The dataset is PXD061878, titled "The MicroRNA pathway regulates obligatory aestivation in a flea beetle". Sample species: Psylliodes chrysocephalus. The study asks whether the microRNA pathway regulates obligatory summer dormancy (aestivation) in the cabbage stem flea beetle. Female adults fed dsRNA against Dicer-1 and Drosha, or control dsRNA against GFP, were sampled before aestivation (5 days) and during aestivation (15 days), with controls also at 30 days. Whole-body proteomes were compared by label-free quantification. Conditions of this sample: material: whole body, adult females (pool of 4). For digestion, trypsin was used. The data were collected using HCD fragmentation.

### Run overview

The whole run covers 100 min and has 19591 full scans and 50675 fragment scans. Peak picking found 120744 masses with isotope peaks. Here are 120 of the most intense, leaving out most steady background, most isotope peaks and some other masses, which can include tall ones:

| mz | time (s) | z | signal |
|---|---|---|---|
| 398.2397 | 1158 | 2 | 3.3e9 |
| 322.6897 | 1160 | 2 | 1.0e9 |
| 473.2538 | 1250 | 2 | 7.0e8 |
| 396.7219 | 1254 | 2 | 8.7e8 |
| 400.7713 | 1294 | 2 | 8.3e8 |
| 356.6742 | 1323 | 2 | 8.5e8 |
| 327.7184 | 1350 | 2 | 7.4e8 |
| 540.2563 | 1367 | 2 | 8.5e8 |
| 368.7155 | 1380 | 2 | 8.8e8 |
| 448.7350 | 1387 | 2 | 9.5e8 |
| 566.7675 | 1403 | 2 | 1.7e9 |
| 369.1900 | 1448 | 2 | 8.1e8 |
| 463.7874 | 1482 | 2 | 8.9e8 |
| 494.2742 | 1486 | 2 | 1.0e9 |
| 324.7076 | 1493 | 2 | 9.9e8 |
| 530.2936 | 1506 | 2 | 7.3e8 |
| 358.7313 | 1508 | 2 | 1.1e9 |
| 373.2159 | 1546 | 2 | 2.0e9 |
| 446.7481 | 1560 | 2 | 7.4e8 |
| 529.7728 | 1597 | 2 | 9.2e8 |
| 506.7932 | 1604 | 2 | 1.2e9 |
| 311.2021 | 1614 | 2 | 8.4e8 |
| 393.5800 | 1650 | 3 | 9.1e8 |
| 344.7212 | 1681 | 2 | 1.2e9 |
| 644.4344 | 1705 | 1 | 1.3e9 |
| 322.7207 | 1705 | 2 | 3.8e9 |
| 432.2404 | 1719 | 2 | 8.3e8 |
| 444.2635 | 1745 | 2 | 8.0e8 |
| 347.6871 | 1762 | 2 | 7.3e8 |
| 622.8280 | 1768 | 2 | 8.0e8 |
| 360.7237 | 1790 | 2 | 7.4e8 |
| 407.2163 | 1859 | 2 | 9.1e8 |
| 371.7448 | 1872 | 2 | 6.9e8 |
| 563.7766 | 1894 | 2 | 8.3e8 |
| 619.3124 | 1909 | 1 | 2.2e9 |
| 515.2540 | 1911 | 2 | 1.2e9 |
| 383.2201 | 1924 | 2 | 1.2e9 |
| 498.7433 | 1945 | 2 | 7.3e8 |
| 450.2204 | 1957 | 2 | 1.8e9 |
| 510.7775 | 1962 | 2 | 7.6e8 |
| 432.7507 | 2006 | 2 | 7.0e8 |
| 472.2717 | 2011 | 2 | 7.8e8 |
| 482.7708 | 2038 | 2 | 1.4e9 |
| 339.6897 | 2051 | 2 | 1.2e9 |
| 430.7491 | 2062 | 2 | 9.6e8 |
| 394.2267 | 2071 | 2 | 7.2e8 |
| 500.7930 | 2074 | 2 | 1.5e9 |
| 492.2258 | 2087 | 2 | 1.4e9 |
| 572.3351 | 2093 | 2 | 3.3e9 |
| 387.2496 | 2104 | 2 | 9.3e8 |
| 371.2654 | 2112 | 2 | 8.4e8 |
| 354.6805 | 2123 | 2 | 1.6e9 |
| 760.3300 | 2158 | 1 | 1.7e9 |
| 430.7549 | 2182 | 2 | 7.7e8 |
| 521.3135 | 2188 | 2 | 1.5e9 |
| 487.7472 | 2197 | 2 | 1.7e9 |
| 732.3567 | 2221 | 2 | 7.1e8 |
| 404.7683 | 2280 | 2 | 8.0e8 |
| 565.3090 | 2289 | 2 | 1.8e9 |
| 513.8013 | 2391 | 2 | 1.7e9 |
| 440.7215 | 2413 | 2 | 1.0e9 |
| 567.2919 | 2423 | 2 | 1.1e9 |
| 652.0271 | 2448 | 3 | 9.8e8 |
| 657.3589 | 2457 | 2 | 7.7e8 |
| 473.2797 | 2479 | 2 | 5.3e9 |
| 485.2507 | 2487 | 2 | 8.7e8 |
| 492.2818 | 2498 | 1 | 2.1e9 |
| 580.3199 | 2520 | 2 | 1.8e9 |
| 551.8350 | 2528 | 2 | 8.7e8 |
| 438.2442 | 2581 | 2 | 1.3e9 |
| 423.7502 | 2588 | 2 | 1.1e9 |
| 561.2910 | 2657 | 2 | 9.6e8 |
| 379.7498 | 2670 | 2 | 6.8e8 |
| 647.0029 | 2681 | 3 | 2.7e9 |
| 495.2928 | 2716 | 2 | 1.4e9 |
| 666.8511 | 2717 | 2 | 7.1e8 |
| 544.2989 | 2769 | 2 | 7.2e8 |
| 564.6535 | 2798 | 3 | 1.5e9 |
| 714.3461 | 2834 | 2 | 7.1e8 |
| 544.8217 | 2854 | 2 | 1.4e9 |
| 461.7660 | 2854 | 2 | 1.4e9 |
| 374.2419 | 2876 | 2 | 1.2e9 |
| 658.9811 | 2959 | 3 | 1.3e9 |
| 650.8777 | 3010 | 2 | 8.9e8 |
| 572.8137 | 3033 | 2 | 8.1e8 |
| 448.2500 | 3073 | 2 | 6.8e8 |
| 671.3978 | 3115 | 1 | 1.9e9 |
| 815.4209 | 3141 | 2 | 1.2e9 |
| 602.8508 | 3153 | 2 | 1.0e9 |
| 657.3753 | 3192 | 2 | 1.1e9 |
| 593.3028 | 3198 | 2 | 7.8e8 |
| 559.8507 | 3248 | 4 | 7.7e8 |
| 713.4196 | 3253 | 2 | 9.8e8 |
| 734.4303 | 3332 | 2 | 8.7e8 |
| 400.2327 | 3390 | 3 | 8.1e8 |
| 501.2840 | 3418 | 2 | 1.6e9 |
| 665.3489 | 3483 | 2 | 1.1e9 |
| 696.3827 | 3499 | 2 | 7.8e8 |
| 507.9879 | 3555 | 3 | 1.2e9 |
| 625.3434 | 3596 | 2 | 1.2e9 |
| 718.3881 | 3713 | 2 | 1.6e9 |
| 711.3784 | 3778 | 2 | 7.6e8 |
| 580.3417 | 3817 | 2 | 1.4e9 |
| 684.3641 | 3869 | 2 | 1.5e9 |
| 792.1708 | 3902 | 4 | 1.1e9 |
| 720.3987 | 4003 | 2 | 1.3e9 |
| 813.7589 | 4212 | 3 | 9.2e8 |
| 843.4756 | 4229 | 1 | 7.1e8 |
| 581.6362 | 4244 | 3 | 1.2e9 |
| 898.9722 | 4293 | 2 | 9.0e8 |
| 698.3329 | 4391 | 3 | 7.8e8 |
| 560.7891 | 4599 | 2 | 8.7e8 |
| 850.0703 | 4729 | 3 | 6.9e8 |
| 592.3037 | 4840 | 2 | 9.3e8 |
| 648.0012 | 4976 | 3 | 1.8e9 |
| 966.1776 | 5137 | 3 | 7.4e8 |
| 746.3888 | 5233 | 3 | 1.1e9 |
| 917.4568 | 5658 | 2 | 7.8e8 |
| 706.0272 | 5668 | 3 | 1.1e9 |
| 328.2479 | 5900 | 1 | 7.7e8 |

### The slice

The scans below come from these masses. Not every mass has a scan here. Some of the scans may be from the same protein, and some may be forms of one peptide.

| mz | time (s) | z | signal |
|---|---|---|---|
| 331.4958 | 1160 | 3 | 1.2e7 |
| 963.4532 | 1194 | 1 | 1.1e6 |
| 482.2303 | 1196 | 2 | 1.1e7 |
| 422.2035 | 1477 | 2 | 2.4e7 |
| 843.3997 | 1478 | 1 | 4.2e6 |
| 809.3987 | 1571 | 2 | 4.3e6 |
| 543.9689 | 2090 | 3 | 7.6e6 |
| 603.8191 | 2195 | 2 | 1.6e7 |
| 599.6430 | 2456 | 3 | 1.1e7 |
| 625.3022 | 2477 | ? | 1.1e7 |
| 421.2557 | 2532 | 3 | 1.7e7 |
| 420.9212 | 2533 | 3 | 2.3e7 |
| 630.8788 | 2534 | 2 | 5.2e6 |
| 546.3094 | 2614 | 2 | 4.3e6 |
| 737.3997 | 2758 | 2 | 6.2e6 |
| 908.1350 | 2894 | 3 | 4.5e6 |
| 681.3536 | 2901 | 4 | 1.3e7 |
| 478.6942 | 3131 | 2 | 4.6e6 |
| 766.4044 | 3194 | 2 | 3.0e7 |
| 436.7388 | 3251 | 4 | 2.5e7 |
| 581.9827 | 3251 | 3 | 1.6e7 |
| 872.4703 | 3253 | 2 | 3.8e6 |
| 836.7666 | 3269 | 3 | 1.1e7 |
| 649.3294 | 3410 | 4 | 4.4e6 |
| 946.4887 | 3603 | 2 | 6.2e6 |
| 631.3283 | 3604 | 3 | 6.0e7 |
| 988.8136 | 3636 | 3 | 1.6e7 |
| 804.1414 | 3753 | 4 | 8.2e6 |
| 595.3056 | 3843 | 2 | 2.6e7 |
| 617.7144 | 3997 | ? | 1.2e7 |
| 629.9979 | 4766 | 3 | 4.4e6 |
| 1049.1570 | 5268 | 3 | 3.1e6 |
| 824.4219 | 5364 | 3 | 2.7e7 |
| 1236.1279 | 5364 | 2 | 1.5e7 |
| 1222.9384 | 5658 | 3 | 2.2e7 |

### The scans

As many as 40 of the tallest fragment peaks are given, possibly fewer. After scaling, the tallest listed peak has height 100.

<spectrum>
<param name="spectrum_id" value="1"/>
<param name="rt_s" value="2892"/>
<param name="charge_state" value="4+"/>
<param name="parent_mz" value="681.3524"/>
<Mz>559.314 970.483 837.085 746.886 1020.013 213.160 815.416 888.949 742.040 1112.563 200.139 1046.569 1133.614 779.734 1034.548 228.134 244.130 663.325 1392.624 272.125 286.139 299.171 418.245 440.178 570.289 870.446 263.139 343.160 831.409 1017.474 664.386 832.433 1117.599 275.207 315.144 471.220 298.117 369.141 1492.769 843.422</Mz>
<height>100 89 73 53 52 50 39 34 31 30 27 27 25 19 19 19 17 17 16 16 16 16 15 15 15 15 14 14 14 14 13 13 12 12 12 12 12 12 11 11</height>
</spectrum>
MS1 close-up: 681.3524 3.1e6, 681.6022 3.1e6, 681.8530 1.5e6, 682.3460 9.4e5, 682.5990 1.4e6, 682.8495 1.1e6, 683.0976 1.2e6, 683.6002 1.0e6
Proposed peptide: LVGDLGQVYFHPYDLRDEESIKK isolated at M+1 (strong)
Source protein: NADH dehydrogenase [ubiquinone] 1 alpha subcomplex subunit 9, mitochondrial (PSYICH_LOCUS11014, A0A9P0GI26)
Peak identities:
int. QV-28: 200.139
b2: 213.160
int. QV: 228.134
int. VY: 263.139
int. VGD: 272.125
y2: 275.207
int. GDL: 286.139
int. LGQ: 299.171
int. GDLG: 343.160
y9^2: 559.314
y18^3: 742.040
y12^2: 746.886
y19^3: 779.734
y13^2: 815.416
y7-17: 831.409
y21^3: 837.085
y14^2: 888.949
y15^2: 970.483
y16^2: 1020.013
y18^2: 1112.563
y12: 1492.769

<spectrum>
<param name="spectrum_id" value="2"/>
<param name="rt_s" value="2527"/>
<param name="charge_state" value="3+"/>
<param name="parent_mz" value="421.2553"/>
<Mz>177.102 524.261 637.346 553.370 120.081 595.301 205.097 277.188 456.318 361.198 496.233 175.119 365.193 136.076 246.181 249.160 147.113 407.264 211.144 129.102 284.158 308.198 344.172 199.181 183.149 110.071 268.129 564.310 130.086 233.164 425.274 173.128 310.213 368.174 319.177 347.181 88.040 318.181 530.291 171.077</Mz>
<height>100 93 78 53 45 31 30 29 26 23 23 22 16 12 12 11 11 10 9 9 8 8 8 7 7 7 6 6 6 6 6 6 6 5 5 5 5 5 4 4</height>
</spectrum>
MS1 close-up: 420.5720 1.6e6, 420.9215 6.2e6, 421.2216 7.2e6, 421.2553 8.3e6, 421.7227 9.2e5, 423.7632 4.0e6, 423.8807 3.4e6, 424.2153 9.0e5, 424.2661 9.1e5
Proposed peptide: NIHMVIPPIVK isolated at M+1 (very strong)
Source protein: Ig-like domain-containing protein (PSYICH_LOCUS12261, A0A9P0GDE6)
Peak identities:
immonium H: 110.071
y1-18: 129.102
y1-17: 130.086
y1: 147.113
y2: 246.181
y5^2: 277.188
int. IPP: 308.198
int. VIP: 310.213
b3-18: 347.181
b3: 365.193
int. HMV: 368.174
int. VIPP: 407.264
y4: 456.318
b4: 496.233
y5: 553.370
b5: 595.301

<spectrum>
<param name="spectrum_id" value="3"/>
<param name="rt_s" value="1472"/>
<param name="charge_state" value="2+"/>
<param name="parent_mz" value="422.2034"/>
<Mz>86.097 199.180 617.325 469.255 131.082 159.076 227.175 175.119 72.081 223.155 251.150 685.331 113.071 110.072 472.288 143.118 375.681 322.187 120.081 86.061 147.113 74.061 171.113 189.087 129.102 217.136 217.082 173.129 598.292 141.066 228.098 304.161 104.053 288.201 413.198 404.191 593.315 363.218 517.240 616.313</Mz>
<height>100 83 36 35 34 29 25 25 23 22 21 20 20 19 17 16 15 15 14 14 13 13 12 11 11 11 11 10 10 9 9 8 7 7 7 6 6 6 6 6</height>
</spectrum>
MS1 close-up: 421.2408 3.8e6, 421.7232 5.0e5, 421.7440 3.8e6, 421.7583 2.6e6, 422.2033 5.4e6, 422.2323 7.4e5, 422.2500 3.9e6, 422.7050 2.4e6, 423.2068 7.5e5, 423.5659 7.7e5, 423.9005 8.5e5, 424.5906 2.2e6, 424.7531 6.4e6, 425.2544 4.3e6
Proposed peptide: GTSEFFR (very strong)
Source protein: Ig-like domain-containing protein (PSYICH_LOCUS12261, A0A9P0GDE6)
Peak identities:
immonium T: 74.061
immonium F: 120.081
a2: 131.082
b2-18: 141.066
b2: 159.076
y1: 175.119
b3-18: 228.098
y2: 322.187
precursor-18^2: 413.198
y3: 469.255
y4: 598.292
y5: 685.331

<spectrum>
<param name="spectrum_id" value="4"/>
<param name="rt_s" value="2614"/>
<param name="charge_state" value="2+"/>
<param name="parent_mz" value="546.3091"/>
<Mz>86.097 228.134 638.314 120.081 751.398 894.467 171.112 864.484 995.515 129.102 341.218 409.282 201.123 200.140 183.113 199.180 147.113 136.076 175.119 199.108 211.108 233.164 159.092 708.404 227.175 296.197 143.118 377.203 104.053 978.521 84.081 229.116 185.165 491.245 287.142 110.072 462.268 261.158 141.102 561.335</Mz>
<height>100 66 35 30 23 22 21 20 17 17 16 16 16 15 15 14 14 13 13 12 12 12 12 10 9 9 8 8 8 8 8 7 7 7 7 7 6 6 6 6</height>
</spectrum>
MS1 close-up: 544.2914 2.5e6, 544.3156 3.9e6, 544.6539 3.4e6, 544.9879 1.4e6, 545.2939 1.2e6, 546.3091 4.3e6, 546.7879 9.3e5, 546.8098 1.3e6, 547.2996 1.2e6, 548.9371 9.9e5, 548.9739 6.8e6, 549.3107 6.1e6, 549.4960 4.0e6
Proposed peptide: LNLIFNTEK (very strong)
Source protein: Uncharacterized protein (PSYICH_LOCUS6245, A0A9P0CSC5)
Peak identities:
immonium K-17: 84.081
immonium L/I: 86.097
immonium F: 120.081
y1-18: 129.102
y1: 147.113
int. LI-28: 199.180
a2: 200.140
b2-17: 211.108
int. LI: 227.175
b2: 228.134
int. IF-28: 233.164
int. IF: 261.158
b3: 341.218
y3: 377.203
y4: 491.245
y5: 638.314
y6: 751.398
y7: 864.484
y8: 978.521

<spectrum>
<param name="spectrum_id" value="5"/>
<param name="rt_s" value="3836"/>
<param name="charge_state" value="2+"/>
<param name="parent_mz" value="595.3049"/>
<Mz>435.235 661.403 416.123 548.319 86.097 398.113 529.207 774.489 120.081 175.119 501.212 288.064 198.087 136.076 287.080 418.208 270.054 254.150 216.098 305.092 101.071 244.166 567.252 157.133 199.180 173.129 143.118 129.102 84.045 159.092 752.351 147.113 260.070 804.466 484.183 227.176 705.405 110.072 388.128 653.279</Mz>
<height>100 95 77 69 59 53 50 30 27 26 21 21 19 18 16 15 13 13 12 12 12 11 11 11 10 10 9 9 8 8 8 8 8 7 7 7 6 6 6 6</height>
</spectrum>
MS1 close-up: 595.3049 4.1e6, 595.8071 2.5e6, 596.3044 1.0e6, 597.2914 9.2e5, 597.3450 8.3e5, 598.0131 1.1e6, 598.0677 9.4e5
Proposed peptide: C[+57.0215]GSQ[-17.0265]IIIPYR (moderate)
Source protein: NADH dehydrogenase [ubiquinone] 1 alpha subcomplex subunit 9, mitochondrial (PSYICH_LOCUS11014, A0A9P0GI26), if the peptide is right
Peak identities:
immonium L/I: 86.097
immonium Y: 136.076
y1: 175.119
int. II-28: 199.180
int. II: 227.176
b3-18: 287.080
b3: 305.092
a4: 388.128
b4-18: 398.113
b4: 416.123
y3-17: 418.208
y3: 435.235
a5: 501.212
b5: 529.207
y4: 548.319
y5: 661.403
y6: 774.489

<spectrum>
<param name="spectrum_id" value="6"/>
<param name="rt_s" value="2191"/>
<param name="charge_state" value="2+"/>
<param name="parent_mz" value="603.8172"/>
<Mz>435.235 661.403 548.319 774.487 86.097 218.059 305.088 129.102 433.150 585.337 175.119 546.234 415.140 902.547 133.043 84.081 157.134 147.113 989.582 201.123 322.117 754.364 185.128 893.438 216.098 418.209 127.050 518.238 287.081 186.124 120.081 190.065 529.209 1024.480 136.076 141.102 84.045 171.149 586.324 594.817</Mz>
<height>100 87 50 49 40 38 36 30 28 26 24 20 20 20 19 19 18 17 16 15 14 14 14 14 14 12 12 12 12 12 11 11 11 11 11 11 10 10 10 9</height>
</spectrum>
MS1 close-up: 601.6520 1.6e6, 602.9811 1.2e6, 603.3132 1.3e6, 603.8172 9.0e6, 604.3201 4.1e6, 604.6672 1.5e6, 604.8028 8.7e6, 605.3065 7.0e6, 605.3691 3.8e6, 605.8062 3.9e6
Proposed peptide: C[+57.0215]GSQIIIPYR (very strong)
Source protein: NADH dehydrogenase [ubiquinone] 1 alpha subcomplex subunit 9, mitochondrial (PSYICH_LOCUS11014, A0A9P0GI26)
Peak identities:
immonium Q-17: 84.045
immonium L/I: 86.097
a1: 133.043
immonium Y: 136.076
y1: 175.119
a2: 190.065
int. SQ: 216.098
b2: 218.059
b3-18: 287.081
b3: 305.088
b4-18: 415.140
y3-17: 418.209
b4: 433.150
y3: 435.235
a5: 518.238
b5-17: 529.209
b5: 546.234
y4: 548.319
precursor-18^2: 594.817
y5: 661.403
y6: 774.487
y7: 902.547
y8: 989.582

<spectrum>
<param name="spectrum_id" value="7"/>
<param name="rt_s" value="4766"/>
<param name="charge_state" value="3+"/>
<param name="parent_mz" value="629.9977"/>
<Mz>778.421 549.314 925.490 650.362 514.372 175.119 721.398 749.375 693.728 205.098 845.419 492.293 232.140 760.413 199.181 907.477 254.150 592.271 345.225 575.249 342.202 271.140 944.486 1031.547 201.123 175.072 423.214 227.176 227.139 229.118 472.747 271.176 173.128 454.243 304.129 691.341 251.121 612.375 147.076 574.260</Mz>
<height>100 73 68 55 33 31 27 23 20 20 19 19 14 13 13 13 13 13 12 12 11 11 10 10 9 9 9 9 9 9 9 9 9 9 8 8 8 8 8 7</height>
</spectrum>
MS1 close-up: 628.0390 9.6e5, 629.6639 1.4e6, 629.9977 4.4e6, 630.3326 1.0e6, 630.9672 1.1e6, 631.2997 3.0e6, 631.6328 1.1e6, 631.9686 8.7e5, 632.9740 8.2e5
Proposed peptide: SSFNGVVATVFGATGFIGR isolated at M+1 (very strong)
Source protein: NADH dehydrogenase [ubiquinone] 1 alpha subcomplex subunit 9, mitochondrial (PSYICH_LOCUS11014, A0A9P0GI26)
Peak identities:
a2: 147.076
int. TV-28: 173.128
b2: 175.072
y1: 175.119
int. TV: 201.123
int. FG: 205.098
y2: 232.140
int. NGV: 271.140
b3-18: 304.129
y3: 345.225
y9-18^2: 454.243
y4: 492.293
y5: 549.314
b6-18: 574.260
b6-17: 575.249
b6: 592.271
y6: 650.362
b7: 691.341
y7: 721.398
y8-18: 760.413
y8: 778.421
b9-18: 845.419
y9-18: 907.477
y9: 925.490
b10-18: 944.486

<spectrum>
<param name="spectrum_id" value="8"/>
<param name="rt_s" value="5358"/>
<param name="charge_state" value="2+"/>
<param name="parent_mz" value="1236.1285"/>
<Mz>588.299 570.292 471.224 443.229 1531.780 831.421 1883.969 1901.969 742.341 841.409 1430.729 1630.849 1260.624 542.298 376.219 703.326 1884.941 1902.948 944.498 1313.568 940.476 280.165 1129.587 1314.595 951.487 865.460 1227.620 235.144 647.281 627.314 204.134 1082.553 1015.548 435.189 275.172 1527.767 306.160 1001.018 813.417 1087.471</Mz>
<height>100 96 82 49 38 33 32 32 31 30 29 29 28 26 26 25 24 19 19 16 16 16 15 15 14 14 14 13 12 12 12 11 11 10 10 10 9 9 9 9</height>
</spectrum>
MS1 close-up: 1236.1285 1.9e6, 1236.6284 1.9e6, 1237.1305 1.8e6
Proposed peptide: [-17.0265]-QPVYVGDVVTGIMNAIKDPDTAGK (very strong)
Source protein: NADH dehydrogenase [ubiquinone] 1 alpha subcomplex subunit 9, mitochondrial (PSYICH_LOCUS11014, A0A9P0GI26)
Peak identities:
y2: 204.134
y3: 275.172
a3: 280.165
y4: 376.219
int. YVGD: 435.189
a4: 443.229
b4: 471.224
a5: 542.298
b5: 570.292
y6: 588.299
b6: 627.314
y7: 703.326
b7: 742.341
y8-18: 813.417
y8: 831.421
b8: 841.409
y17^2: 865.460
b9: 940.476
y9: 944.498
y19^2: 951.487
y20^2: 1001.018
y10: 1015.548
y21^2: 1082.553
y11: 1129.587
precursor-17^2: 1227.620
y12: 1260.624
y14: 1430.729
y15: 1531.780
y16: 1630.849
b18: 1883.969
y19-17: 1884.941
y19: 1901.969

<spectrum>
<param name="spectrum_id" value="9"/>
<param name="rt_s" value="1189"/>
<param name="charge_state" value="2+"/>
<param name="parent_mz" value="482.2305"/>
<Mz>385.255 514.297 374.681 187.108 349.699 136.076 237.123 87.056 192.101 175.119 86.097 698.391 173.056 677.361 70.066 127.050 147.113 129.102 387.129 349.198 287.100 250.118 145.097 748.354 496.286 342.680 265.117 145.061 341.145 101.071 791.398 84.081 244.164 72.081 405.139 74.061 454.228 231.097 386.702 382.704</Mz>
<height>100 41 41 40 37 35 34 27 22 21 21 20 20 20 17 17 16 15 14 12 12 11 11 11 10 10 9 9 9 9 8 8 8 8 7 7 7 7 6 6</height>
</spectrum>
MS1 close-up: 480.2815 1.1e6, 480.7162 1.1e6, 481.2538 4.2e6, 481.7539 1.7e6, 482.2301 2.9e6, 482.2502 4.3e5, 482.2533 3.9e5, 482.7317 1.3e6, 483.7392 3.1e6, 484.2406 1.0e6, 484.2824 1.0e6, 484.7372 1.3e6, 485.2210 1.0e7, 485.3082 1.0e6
Proposed peptide: GDNYEPLR (very strong)
Source protein: NADH dehydrogenase [ubiquinone] 1 alpha subcomplex subunit 9, mitochondrial (PSYICH_LOCUS11014, A0A9P0GI26)
Peak identities:
immonium P: 70.066
immonium L/I: 86.097
immonium N: 87.056
immonium Y: 136.076
a2: 145.061
b2: 173.056
y1: 175.119
b3: 287.100
y3: 385.255
y4-18: 496.286
y4: 514.297
y5: 677.361
y6: 791.398

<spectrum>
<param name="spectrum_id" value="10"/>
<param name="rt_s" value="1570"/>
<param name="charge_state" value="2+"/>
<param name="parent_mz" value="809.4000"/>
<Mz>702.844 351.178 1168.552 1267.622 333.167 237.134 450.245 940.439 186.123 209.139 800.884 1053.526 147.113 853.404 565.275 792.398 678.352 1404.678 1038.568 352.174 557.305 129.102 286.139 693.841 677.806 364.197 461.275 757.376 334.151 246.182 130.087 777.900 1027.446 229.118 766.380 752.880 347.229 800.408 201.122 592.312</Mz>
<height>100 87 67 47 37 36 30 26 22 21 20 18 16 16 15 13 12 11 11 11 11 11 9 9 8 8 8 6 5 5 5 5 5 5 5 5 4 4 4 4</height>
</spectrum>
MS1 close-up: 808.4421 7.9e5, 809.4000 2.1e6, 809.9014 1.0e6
Proposed peptide: NVHVDLSSSSMNTVK (very strong)
Source protein: Ig-like domain-containing protein (PSYICH_LOCUS12261, A0A9P0GDE6)
Peak identities:
y1-18: 129.102
y1-17: 130.087
y1: 147.113
a2: 186.123
int. LS: 201.122
int. VH-28: 209.139
int. DL: 229.118
int. VH: 237.134
y2: 246.182
b3-18: 333.167
b3-17: 334.151
y3: 347.229
b3: 351.178
b4: 450.245
y4: 461.275
b5: 565.275
y5: 592.312
b13-18^2: 677.806
b6: 678.352
y13-18^2: 693.841
y13^2: 702.844
y7: 766.380
precursor-17^2: 800.884
y8: 853.404
y9: 940.439
y10: 1053.526
y11: 1168.552
y12: 1267.622
y13: 1404.678

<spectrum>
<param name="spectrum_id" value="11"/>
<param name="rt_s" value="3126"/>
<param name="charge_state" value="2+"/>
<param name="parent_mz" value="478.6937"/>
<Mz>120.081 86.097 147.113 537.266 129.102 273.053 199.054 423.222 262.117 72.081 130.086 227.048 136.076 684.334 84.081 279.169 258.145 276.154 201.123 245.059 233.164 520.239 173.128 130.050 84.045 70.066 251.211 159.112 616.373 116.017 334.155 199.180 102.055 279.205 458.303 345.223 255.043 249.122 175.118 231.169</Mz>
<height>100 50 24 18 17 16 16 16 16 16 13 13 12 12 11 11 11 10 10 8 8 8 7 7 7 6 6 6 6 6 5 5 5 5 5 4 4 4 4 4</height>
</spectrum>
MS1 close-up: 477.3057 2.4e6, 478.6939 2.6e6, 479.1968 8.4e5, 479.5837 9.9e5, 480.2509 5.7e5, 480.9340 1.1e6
Proposed peptide: C[+39.9949]EFNFEK (moderate)
Source protein: Ig-like domain-containing protein (PSYICH_LOCUS12261, A0A9P0GDE6), if the peptide is right
Peak identities:
immonium E-18: 84.045
immonium K-17: 84.081
immonium E: 102.055
a1: 116.017
immonium F: 120.081
y1-18: 129.102
y1-17: 130.086
y1: 147.113
a2: 245.059
b2-18: 255.043
y2-18: 258.145
int. FN: 262.117
b2: 273.053
y2: 276.154
y5-17^2: 334.155
y3: 423.222
y4-17: 520.239
y4: 537.266
y5: 684.334

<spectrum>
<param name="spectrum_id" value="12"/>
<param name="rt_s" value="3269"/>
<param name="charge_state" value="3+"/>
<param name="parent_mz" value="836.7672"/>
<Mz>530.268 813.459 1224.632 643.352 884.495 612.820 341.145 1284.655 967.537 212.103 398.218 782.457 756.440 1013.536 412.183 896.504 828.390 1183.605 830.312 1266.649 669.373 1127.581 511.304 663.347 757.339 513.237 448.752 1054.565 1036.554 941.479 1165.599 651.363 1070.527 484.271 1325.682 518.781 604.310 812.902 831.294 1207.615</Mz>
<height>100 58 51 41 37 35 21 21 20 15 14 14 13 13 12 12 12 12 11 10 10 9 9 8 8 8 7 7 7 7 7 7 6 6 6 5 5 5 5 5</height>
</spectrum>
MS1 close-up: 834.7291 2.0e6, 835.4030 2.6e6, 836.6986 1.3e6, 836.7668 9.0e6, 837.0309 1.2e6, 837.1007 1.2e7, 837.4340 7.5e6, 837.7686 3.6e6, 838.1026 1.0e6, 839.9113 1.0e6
Proposed peptide: FIHLSALNASETPNEAGLLPNGSR (very strong)
Source protein: NADH dehydrogenase [ubiquinone] 1 alpha subcomplex subunit 9, mitochondrial (PSYICH_LOCUS11014, A0A9P0GI26)
Peak identities:
int. PN: 212.103
int. PNE: 341.145
b3: 398.218
int. PNEA: 412.183
b8^2: 448.752
b9^2: 484.271
b4: 511.304
y5-17: 513.237
b10-18^2: 518.781
y5: 530.268
y12-17^2: 604.310
y12^2: 612.820
y6: 643.352
b6-18: 651.363
y13^2: 663.347
b6: 669.373
y7: 756.440
b7: 782.457
b15^2: 812.902
y8: 813.459
y9: 884.495
b8: 896.504
b9: 967.537
y10: 1013.536
b10-18: 1036.554
b10: 1054.565
y11: 1127.581
b11-18: 1165.599
b11: 1183.605
y12-17: 1207.615
y12: 1224.632
b12-18: 1266.649
b12: 1284.655
y13: 1325.682

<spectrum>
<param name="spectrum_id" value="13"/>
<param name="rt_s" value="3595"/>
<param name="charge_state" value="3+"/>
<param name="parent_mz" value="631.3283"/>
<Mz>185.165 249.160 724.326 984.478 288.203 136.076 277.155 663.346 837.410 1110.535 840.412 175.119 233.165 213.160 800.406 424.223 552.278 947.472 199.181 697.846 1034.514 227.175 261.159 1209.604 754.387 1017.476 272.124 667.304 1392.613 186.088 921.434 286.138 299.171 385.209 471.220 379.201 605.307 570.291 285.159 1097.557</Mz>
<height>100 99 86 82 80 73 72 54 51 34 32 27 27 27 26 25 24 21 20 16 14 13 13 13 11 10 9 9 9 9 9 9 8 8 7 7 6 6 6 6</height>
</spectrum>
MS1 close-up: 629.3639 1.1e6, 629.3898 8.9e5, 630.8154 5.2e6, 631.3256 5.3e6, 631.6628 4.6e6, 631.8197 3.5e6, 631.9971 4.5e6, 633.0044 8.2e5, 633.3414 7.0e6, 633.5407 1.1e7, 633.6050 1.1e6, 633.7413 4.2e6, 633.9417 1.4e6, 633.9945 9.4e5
Proposed peptide: LVGDLGQVYFHPYDLR (very strong)
Source protein: NADH dehydrogenase [ubiquinone] 1 alpha subcomplex subunit 9, mitochondrial (PSYICH_LOCUS11014, A0A9P0GI26)
Peak identities:
immonium Y: 136.076
y1: 175.119
a2: 185.165
int. GQ: 186.088
b2: 213.160
int. VGD: 272.124
int. GDL: 286.138
y2: 288.203
int. LGQ: 299.171
b4: 385.209
y9^2: 605.307
y5: 663.346
y11^2: 697.846
y12^2: 754.387
y6: 800.406
y14^2: 840.412
y7: 947.472
y8: 1110.535
y9: 1209.604

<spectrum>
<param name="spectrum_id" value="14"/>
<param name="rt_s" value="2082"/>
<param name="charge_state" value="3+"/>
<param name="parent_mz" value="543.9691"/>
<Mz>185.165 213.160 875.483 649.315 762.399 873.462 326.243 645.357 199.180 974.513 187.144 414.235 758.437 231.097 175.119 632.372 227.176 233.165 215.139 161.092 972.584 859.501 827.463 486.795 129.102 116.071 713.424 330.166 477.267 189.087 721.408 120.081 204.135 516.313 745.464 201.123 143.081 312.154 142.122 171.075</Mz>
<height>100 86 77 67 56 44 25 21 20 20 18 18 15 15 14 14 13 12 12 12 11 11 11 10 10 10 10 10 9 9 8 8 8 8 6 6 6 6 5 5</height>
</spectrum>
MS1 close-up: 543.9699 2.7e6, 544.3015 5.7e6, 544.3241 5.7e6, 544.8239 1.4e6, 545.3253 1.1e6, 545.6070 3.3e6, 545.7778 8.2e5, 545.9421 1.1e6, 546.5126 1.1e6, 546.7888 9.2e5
Proposed peptide: STNNQILNLSELKR (strong)
Source protein: NADH dehydrogenase [ubiquinone] 1 alpha subcomplex subunit 9, mitochondrial (PSYICH_LOCUS11014, A0A9P0GI26)
Peak identities:
a2: 161.092
b2-18: 171.075
y1: 175.119
b2: 189.087
y8^2: 486.795
y5: 632.372
y12^2: 721.408
y6: 745.464
y7: 859.501
y8: 972.584

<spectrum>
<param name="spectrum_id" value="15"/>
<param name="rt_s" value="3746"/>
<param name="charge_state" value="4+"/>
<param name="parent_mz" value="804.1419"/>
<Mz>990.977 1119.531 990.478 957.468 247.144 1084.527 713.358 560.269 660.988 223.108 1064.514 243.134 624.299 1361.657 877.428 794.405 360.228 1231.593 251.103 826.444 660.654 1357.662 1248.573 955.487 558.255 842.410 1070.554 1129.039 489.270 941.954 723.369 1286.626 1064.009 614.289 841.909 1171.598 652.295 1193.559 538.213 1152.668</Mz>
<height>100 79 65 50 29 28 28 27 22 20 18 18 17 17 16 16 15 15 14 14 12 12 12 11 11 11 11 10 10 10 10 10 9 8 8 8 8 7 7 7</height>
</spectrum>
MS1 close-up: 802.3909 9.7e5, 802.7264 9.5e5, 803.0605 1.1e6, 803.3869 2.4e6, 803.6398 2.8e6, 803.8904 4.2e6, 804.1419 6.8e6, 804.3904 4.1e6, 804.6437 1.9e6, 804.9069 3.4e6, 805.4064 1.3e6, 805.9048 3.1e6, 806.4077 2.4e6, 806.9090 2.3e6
Proposed peptide: ARGEEAVLEEFPEATIFRPSDVYGQEDR isolated at M+3 (strong)
Source protein: NADH dehydrogenase [ubiquinone] 1 alpha subcomplex subunit 9, mitochondrial (PSYICH_LOCUS11014, A0A9P0GI26)
Peak identities:
b6: 614.289
y17^3: 660.654
y17^3 isotope: 660.988
b7: 713.358
b8: 826.444
y14^2: 841.909
y14^2 isotope: 842.410
y15^2: 877.428
y16^2: 941.954
b9: 955.487
y17^2: 990.478
y17^2 isotope: 990.977
y18^2: 1064.009
y18^2 isotope: 1064.514
b10: 1084.527
y19-18^2: 1119.531
b11: 1231.593

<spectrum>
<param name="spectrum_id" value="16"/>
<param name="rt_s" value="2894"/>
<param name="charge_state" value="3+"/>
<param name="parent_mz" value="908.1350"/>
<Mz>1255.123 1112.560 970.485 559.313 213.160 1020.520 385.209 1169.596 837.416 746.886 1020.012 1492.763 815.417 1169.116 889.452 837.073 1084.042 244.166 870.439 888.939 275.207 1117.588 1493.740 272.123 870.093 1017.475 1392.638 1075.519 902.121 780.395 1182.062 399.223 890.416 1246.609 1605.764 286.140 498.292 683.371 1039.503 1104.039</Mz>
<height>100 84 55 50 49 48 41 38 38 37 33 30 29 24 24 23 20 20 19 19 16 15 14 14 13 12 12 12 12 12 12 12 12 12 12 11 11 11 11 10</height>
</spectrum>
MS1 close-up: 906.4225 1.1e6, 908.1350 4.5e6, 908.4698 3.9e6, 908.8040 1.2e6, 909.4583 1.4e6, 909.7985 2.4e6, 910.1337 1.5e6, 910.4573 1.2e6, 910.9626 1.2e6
Proposed peptide: LVGDLGQVYFHPYDLRDEESIKK isolated at M+1 (very strong)
Source protein: NADH dehydrogenase [ubiquinone] 1 alpha subcomplex subunit 9, mitochondrial (PSYICH_LOCUS11014, A0A9P0GI26)
Peak identities:
b2: 213.160
int. VGD: 272.123
y2: 275.207
int. GDL: 286.140
b4: 385.209
b5: 498.292
y9^2: 559.313
b7: 683.371
y12^2: 746.886
y13^2: 815.417
y14^2: 888.939
precursor-17^3: 902.121
y15^2: 970.485
y16^2: 1020.012
y16^2 isotope: 1020.520
y17-17^2: 1075.519
y17^2: 1084.042
y18-17^2: 1104.039
y18^2: 1112.560
y21-17^2: 1246.609
y21^2: 1255.123
y12: 1492.763

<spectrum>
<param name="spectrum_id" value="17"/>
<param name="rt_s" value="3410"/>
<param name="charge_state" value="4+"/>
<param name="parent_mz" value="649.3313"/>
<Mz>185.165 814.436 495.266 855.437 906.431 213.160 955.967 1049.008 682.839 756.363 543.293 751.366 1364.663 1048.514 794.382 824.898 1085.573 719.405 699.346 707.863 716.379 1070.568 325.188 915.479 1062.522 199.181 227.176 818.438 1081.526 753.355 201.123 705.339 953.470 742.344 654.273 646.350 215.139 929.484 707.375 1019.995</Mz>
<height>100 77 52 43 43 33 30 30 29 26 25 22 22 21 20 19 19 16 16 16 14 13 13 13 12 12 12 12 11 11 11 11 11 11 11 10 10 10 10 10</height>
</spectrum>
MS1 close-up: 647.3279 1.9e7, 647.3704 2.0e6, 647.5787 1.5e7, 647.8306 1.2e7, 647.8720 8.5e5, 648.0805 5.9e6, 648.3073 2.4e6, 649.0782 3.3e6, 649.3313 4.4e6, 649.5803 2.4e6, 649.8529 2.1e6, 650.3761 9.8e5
Proposed peptide: LVGDLGQVYFHPYDLRDEESIK isolated at M+1 (strong)
Source protein: NADH dehydrogenase [ubiquinone] 1 alpha subcomplex subunit 9, mitochondrial (PSYICH_LOCUS11014, A0A9P0GI26)
Peak identities:
a2: 185.165
int. SI: 201.123
b2: 213.160
y8^2: 495.266
y11^2: 682.839
y17^3: 699.346
y12^2: 751.366
y20^3: 794.382
y13^2: 824.898
y14^2: 906.431
y15^2: 955.967
y16^2: 1019.995
y17^2: 1048.514
y17^2 isotope: 1049.008
y11: 1364.663

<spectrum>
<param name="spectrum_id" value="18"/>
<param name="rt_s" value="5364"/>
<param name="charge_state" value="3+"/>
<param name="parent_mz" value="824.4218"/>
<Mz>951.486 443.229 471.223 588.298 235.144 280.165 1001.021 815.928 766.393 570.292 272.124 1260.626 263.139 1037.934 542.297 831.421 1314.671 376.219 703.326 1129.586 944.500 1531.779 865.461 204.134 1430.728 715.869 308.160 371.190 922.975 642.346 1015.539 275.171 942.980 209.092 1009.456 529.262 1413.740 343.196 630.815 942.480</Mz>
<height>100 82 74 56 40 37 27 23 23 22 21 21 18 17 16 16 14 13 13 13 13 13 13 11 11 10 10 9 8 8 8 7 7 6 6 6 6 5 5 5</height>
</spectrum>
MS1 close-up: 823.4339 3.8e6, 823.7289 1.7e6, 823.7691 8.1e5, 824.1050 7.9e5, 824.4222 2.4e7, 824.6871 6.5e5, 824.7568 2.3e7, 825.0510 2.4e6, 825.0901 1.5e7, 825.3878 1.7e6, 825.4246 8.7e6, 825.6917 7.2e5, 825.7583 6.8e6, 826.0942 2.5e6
Same neutral mass as scan 8, at another charge and at about the same time. Shared peaks include scan 8's y10, y11, y12, y14, y15, y17^2, y19^2 and y20^2.
Proposed peptide: [-17.0265]-QPVYVGDVVTGIMNAIKDPDTAGK (very strong)
Source protein: NADH dehydrogenase [ubiquinone] 1 alpha subcomplex subunit 9, mitochondrial (PSYICH_LOCUS11014, A0A9P0GI26)
Peak identities:
y2: 204.134
b2: 209.092
int. VY-28: 235.144
int. VY: 263.139
int. VGD: 272.124
y3: 275.171
a3: 280.165
b3: 308.160
int. VGDV: 371.190
y4: 376.219
a4: 443.229
b4: 471.223
a5: 542.297
b5: 570.292
y6: 588.298
y12^2: 630.815
y7: 703.326
y14^2: 715.869
y15^2: 766.393
y16^2: 815.928
y8: 831.421
y17^2: 865.461
y18^2: 922.975
b18^2: 942.480
y19-17^2: 942.980
y9: 944.500
y19^2: 951.486
y20^2: 1001.021
y10: 1015.539
y11: 1129.586
y12: 1260.626
y14: 1430.728
y15: 1531.779

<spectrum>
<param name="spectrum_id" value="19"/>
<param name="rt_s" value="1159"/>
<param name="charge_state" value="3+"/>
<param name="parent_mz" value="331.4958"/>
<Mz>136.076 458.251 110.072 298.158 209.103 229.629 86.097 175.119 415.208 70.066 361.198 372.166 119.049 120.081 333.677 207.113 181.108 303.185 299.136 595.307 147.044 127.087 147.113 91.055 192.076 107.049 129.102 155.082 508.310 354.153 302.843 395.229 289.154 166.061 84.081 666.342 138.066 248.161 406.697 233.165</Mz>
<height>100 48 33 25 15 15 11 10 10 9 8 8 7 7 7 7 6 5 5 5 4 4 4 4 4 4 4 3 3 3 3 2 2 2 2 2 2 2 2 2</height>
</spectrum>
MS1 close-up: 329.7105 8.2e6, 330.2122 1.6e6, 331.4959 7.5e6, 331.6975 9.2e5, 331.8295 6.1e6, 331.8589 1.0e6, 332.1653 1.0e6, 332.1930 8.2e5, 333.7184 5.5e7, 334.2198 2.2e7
Proposed peptide: YYAHPWR (very strong)
Source protein: NADH dehydrogenase [ubiquinone] 1 alpha subcomplex subunit 9, mitochondrial (PSYICH_LOCUS11014, A0A9P0GI26)
Peak identities:
immonium P: 70.066
immonium H: 110.072
immonium Y: 136.076
y1: 175.119
int. AH-28: 181.108
int. AH: 209.103
y3^2: 229.629
y4^2: 298.158
a2: 299.136
y5^2: 333.677
y2: 361.198
int. YAH: 372.166
y6-17^2: 406.697
y6^2: 415.208
y3: 458.251
y4: 595.307
y5: 666.342

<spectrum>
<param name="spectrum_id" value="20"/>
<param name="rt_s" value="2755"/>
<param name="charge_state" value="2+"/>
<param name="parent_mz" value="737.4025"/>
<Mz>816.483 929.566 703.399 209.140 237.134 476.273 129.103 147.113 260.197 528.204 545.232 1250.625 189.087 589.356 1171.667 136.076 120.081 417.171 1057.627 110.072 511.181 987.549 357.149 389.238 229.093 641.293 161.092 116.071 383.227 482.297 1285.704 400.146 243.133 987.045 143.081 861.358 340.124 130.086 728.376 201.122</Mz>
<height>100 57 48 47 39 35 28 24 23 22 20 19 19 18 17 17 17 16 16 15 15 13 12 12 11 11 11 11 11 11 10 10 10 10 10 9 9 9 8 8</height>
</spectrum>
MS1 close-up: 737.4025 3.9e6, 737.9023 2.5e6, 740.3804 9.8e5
Compared with scan 14, the neutral mass is about 156.10 Da lighter. The peaks in common include that scan's b2. Moved by the same mass: scan 14's y5 to 476.273 (y4 here), y6 to 589.356 (y5 here), y7 to 703.399 (y6 here), y8 to 816.483 (y7 here).
Proposed peptide: STNNQILNLSELK (very strong)
Source protein: NADH dehydrogenase [ubiquinone] 1 alpha subcomplex subunit 9, mitochondrial (PSYICH_LOCUS11014, A0A9P0GI26)
Peak identities:
y1-18: 129.103
y1-17: 130.086
y1: 147.113
a2: 161.092
b2: 189.087
int. LS: 201.122
int. NN: 229.093
int. EL: 243.133
y2: 260.197
int. NNQ: 357.149
y3: 389.238
b4-17: 400.146
b4: 417.171
y4: 476.273
b5-17: 528.204
b5: 545.232
y5: 589.356
b6-17: 641.293
y6: 703.399
y7: 816.483
y8: 929.566
y9: 1057.627
y10: 1171.667
y11: 1285.704

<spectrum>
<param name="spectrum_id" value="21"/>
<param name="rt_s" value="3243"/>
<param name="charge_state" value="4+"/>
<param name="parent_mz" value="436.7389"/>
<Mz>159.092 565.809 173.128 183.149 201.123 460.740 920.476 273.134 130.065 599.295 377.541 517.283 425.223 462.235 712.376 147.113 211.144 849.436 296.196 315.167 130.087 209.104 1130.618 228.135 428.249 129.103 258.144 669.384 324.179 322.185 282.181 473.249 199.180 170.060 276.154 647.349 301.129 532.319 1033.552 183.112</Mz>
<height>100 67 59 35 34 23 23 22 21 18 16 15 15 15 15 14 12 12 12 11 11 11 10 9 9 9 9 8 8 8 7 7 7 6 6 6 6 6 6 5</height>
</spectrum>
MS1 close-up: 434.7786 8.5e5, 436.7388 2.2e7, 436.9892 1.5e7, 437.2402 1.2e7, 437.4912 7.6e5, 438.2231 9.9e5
Proposed peptide: LSLNWPIAHLHWEK (very strong)
Source protein: NADH dehydrogenase [ubiquinone] 1 alpha subcomplex subunit 9, mitochondrial (PSYICH_LOCUS11014, A0A9P0GI26)
Peak identities:
y1-18: 129.103
y1-17: 130.087
y1: 147.113
immonium W: 159.092
a2: 173.128
b2-18: 183.112
int. PI-28: 183.149
b2: 201.123
int. AH: 209.104
int. PI: 211.144
int. LN: 228.135
y2-18: 258.144
int. NW-28: 273.134
y2: 276.154
int. PIA: 282.181
b3-18: 296.196
int. NW: 301.129
int. SLN: 315.167
int. IAH: 322.185
y9^3: 377.541
y6^2: 425.223
b4: 428.249
y7^2: 460.740
y3: 462.235
y8^2: 517.283
y9^2: 565.809
y4: 599.295
int. PIAHLH: 669.384
y5: 712.376
y6: 849.436
y7: 920.476
y8: 1033.552
y9: 1130.618

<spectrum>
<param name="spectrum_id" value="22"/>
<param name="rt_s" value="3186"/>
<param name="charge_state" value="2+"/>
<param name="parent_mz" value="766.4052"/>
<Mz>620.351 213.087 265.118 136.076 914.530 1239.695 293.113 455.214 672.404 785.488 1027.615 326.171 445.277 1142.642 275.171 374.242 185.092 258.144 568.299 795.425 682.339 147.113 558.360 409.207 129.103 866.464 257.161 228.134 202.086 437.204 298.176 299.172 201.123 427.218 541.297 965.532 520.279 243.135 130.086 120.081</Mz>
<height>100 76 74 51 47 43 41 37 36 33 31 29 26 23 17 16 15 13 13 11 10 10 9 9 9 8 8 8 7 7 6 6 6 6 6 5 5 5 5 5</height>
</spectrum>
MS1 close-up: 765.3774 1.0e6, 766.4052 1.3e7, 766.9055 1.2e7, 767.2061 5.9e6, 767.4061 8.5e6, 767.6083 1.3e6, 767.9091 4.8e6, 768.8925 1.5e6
Proposed peptide: YEPDIEINIAVQK (very strong)
Source protein: Ig-like domain-containing protein (PSYICH_LOCUS12261, A0A9P0GDE6)
Peak identities:
y1-18: 129.103
y1-17: 130.086
immonium Y: 136.076
y1: 147.113
int. PD-28: 185.092
int. PD: 213.087
int. IN: 228.134
int. IE: 243.135
y2-18: 257.161
y2-17: 258.144
a2: 265.118
y2: 275.171
b2: 293.113
int. NIA: 299.172
int. PDI: 326.171
y3: 374.242
y4: 445.277
int. EPDI: 455.214
y5: 558.360
int. PDIEI: 568.299
y11^2: 620.351
y6: 672.404
int. PDIEIN: 682.339
y7: 785.488
y8: 914.530
y9: 1027.615
y10: 1142.642
y11: 1239.695

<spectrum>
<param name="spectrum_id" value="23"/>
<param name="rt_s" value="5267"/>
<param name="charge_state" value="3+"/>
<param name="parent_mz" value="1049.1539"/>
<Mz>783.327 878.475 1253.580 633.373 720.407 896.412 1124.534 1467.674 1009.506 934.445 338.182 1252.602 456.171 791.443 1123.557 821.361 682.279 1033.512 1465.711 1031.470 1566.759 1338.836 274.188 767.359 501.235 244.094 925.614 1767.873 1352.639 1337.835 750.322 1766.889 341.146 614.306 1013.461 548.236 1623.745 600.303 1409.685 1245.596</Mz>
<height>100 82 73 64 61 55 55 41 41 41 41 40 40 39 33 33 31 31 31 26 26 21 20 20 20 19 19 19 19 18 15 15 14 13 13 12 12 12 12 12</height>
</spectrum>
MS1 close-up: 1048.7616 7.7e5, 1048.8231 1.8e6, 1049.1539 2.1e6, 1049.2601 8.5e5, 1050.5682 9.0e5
Proposed peptide: YTPNEDPTITLFEGVDVEDLITNDDYR isolated at M+1 (very strong)
Source protein: Ig-like domain-containing protein (PSYICH_LOCUS12261, A0A9P0GDE6)
Peak identities:
int. NE: 244.094
y2: 338.182
int. PNE: 341.146
int. PNED: 456.171
y5: 682.279
y6: 783.327
y7: 896.412
y8: 1009.506
b9-18: 1013.461
b9: 1031.470
y9: 1124.534
b11: 1245.596
y10: 1253.580
y11: 1352.639
y12: 1467.674
y13: 1566.759
y14: 1623.745

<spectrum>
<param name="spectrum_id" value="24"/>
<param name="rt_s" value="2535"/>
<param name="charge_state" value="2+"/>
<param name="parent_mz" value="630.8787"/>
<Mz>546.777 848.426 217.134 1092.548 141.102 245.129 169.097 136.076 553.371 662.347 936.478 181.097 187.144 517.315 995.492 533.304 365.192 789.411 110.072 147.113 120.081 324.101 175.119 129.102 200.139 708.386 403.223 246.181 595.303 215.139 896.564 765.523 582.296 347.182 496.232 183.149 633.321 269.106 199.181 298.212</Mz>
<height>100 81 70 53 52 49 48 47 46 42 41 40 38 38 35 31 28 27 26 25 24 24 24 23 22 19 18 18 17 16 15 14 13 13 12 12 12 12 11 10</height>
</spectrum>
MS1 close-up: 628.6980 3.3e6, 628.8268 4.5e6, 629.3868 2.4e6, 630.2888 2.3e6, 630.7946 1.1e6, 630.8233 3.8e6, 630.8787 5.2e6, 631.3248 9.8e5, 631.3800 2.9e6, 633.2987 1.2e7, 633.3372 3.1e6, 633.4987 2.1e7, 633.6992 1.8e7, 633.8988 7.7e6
Proposed peptide: NIHMVIPPIVK (very strong)
Source protein: Ig-like domain-containing protein (PSYICH_LOCUS12261, A0A9P0GDE6)
Peak identities:
immonium H: 110.072
y1-18: 129.102
y1: 147.113
a2: 200.139
y2: 246.181
b3-18: 347.182
b3: 365.192
b7^2: 403.223
b4: 496.232
y9^2: 517.315
y5: 553.371
b5: 595.303
b6: 708.386
y7: 765.523
y8: 896.564

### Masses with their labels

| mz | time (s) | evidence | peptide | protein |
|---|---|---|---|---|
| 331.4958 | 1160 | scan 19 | YYAHPWR | NADH dehydrogenase [ubiquinone] 1 alpha subcomplex subunit 9, mitochondrial (A0A9P0GI26) |
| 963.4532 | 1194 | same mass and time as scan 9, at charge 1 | GDNYEPLR | NADH dehydrogenase [ubiquinone] 1 alpha subcomplex subunit 9, mitochondrial (A0A9P0GI26) |
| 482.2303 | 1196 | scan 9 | GDNYEPLR | NADH dehydrogenase [ubiquinone] 1 alpha subcomplex subunit 9, mitochondrial (A0A9P0GI26) |
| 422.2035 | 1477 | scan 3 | GTSEFFR | Ig-like domain-containing protein (A0A9P0GDE6) |
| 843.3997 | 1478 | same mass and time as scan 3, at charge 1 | GTSEFFR | Ig-like domain-containing protein (A0A9P0GDE6) |
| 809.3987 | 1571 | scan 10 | NVHVDLSSSSMNTVK | Ig-like domain-containing protein (A0A9P0GDE6) |
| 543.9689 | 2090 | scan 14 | STNNQILNLSELKR | NADH dehydrogenase [ubiquinone] 1 alpha subcomplex subunit 9, mitochondrial (A0A9P0GI26) |
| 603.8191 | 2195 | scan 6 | C[+57.0215]GSQIIIPYR | NADH dehydrogenase [ubiquinone] 1 alpha subcomplex subunit 9, mitochondrial (A0A9P0GI26) |
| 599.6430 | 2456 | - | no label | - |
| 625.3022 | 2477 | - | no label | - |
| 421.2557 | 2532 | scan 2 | NIHMVIPPIVK isolated at M+1 | Ig-like domain-containing protein (A0A9P0GDE6) |
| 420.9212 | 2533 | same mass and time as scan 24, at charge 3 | NIHMVIPPIVK | Ig-like domain-containing protein (A0A9P0GDE6) |
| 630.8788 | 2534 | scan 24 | NIHMVIPPIVK | Ig-like domain-containing protein (A0A9P0GDE6) |
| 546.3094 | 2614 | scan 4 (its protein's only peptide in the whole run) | LNLIFNTEK | Uncharacterized protein (A0A9P0CSC5) (rests on one peptide) |
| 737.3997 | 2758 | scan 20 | STNNQILNLSELK | NADH dehydrogenase [ubiquinone] 1 alpha subcomplex subunit 9, mitochondrial (A0A9P0GI26) |
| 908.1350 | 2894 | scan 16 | LVGDLGQVYFHPYDLRDEESIKK isolated at M+1 | NADH dehydrogenase [ubiquinone] 1 alpha subcomplex subunit 9, mitochondrial (A0A9P0GI26) |
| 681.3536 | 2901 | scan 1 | LVGDLGQVYFHPYDLRDEESIKK isolated at M+1 | NADH dehydrogenase [ubiquinone] 1 alpha subcomplex subunit 9, mitochondrial (A0A9P0GI26) |
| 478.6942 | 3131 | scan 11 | C[+39.9949]EFNFEK (uncertain) | Ig-like domain-containing protein (A0A9P0GDE6), if the peptide is right |
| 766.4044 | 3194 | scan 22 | YEPDIEINIAVQK | Ig-like domain-containing protein (A0A9P0GDE6) |
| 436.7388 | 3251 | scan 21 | LSLNWPIAHLHWEK | NADH dehydrogenase [ubiquinone] 1 alpha subcomplex subunit 9, mitochondrial (A0A9P0GI26) |
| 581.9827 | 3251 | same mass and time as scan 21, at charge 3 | LSLNWPIAHLHWEK | NADH dehydrogenase [ubiquinone] 1 alpha subcomplex subunit 9, mitochondrial (A0A9P0GI26) |
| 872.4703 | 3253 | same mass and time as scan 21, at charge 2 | LSLNWPIAHLHWEK | NADH dehydrogenase [ubiquinone] 1 alpha subcomplex subunit 9, mitochondrial (A0A9P0GI26) |
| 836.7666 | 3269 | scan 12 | FIHLSALNASETPNEAGLLPNGSR | NADH dehydrogenase [ubiquinone] 1 alpha subcomplex subunit 9, mitochondrial (A0A9P0GI26) |
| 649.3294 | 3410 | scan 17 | LVGDLGQVYFHPYDLRDEESIK isolated at M+1 | NADH dehydrogenase [ubiquinone] 1 alpha subcomplex subunit 9, mitochondrial (A0A9P0GI26) |
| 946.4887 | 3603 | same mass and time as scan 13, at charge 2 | LVGDLGQVYFHPYDLR | NADH dehydrogenase [ubiquinone] 1 alpha subcomplex subunit 9, mitochondrial (A0A9P0GI26) |
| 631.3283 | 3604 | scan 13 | LVGDLGQVYFHPYDLR | NADH dehydrogenase [ubiquinone] 1 alpha subcomplex subunit 9, mitochondrial (A0A9P0GI26) |
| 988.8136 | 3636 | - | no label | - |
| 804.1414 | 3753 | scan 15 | ARGEEAVLEEFPEATIFRPSDVYGQEDR isolated at M+3 | NADH dehydrogenase [ubiquinone] 1 alpha subcomplex subunit 9, mitochondrial (A0A9P0GI26) |
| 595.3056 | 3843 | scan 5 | C[+57.0215]GSQ[-17.0265]IIIPYR (uncertain) | NADH dehydrogenase [ubiquinone] 1 alpha subcomplex subunit 9, mitochondrial (A0A9P0GI26), if the peptide is right |
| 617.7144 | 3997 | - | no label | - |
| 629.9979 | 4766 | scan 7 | SSFNGVVATVFGATGFIGR isolated at M+1 | NADH dehydrogenase [ubiquinone] 1 alpha subcomplex subunit 9, mitochondrial (A0A9P0GI26) |
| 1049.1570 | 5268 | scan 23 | YTPNEDPTITLFEGVDVEDLITNDDYR isolated at M+1 | Ig-like domain-containing protein (A0A9P0GDE6) |
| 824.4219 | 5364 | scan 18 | [-17.0265]-QPVYVGDVVTGIMNAIKDPDTAGK | NADH dehydrogenase [ubiquinone] 1 alpha subcomplex subunit 9, mitochondrial (A0A9P0GI26) |
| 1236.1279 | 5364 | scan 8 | [-17.0265]-QPVYVGDVVTGIMNAIKDPDTAGK | NADH dehydrogenase [ubiquinone] 1 alpha subcomplex subunit 9, mitochondrial (A0A9P0GI26) |
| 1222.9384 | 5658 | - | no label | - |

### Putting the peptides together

- Scans 1, 6, 7, 8, 9, 12, 13, 14, 15, 16, 17, 18, 19, 20 and 21: 13 peptides of NADH dehydrogenase [ubiquinone] 1 alpha subcomplex subunit 9, mitochondrial (PSYICH_LOCUS11014, A0A9P0GI26). These scans cover residues 30-43, 49-67, 76-93, 96-118, 164-187, 193-220, 224-230, 248-271 and 323-336 of its 399 residues. Scan 5 may belong here too.
- Scans 2, 3, 10, 22, 23 and 24: 5 peptides of Ig-like domain-containing protein (PSYICH_LOCUS12261, A0A9P0GDE6). These scans cover residues 58-64, 80-94, 137-147, 182-194 and 293-319 of its 510 residues. Scan 11 may belong here too.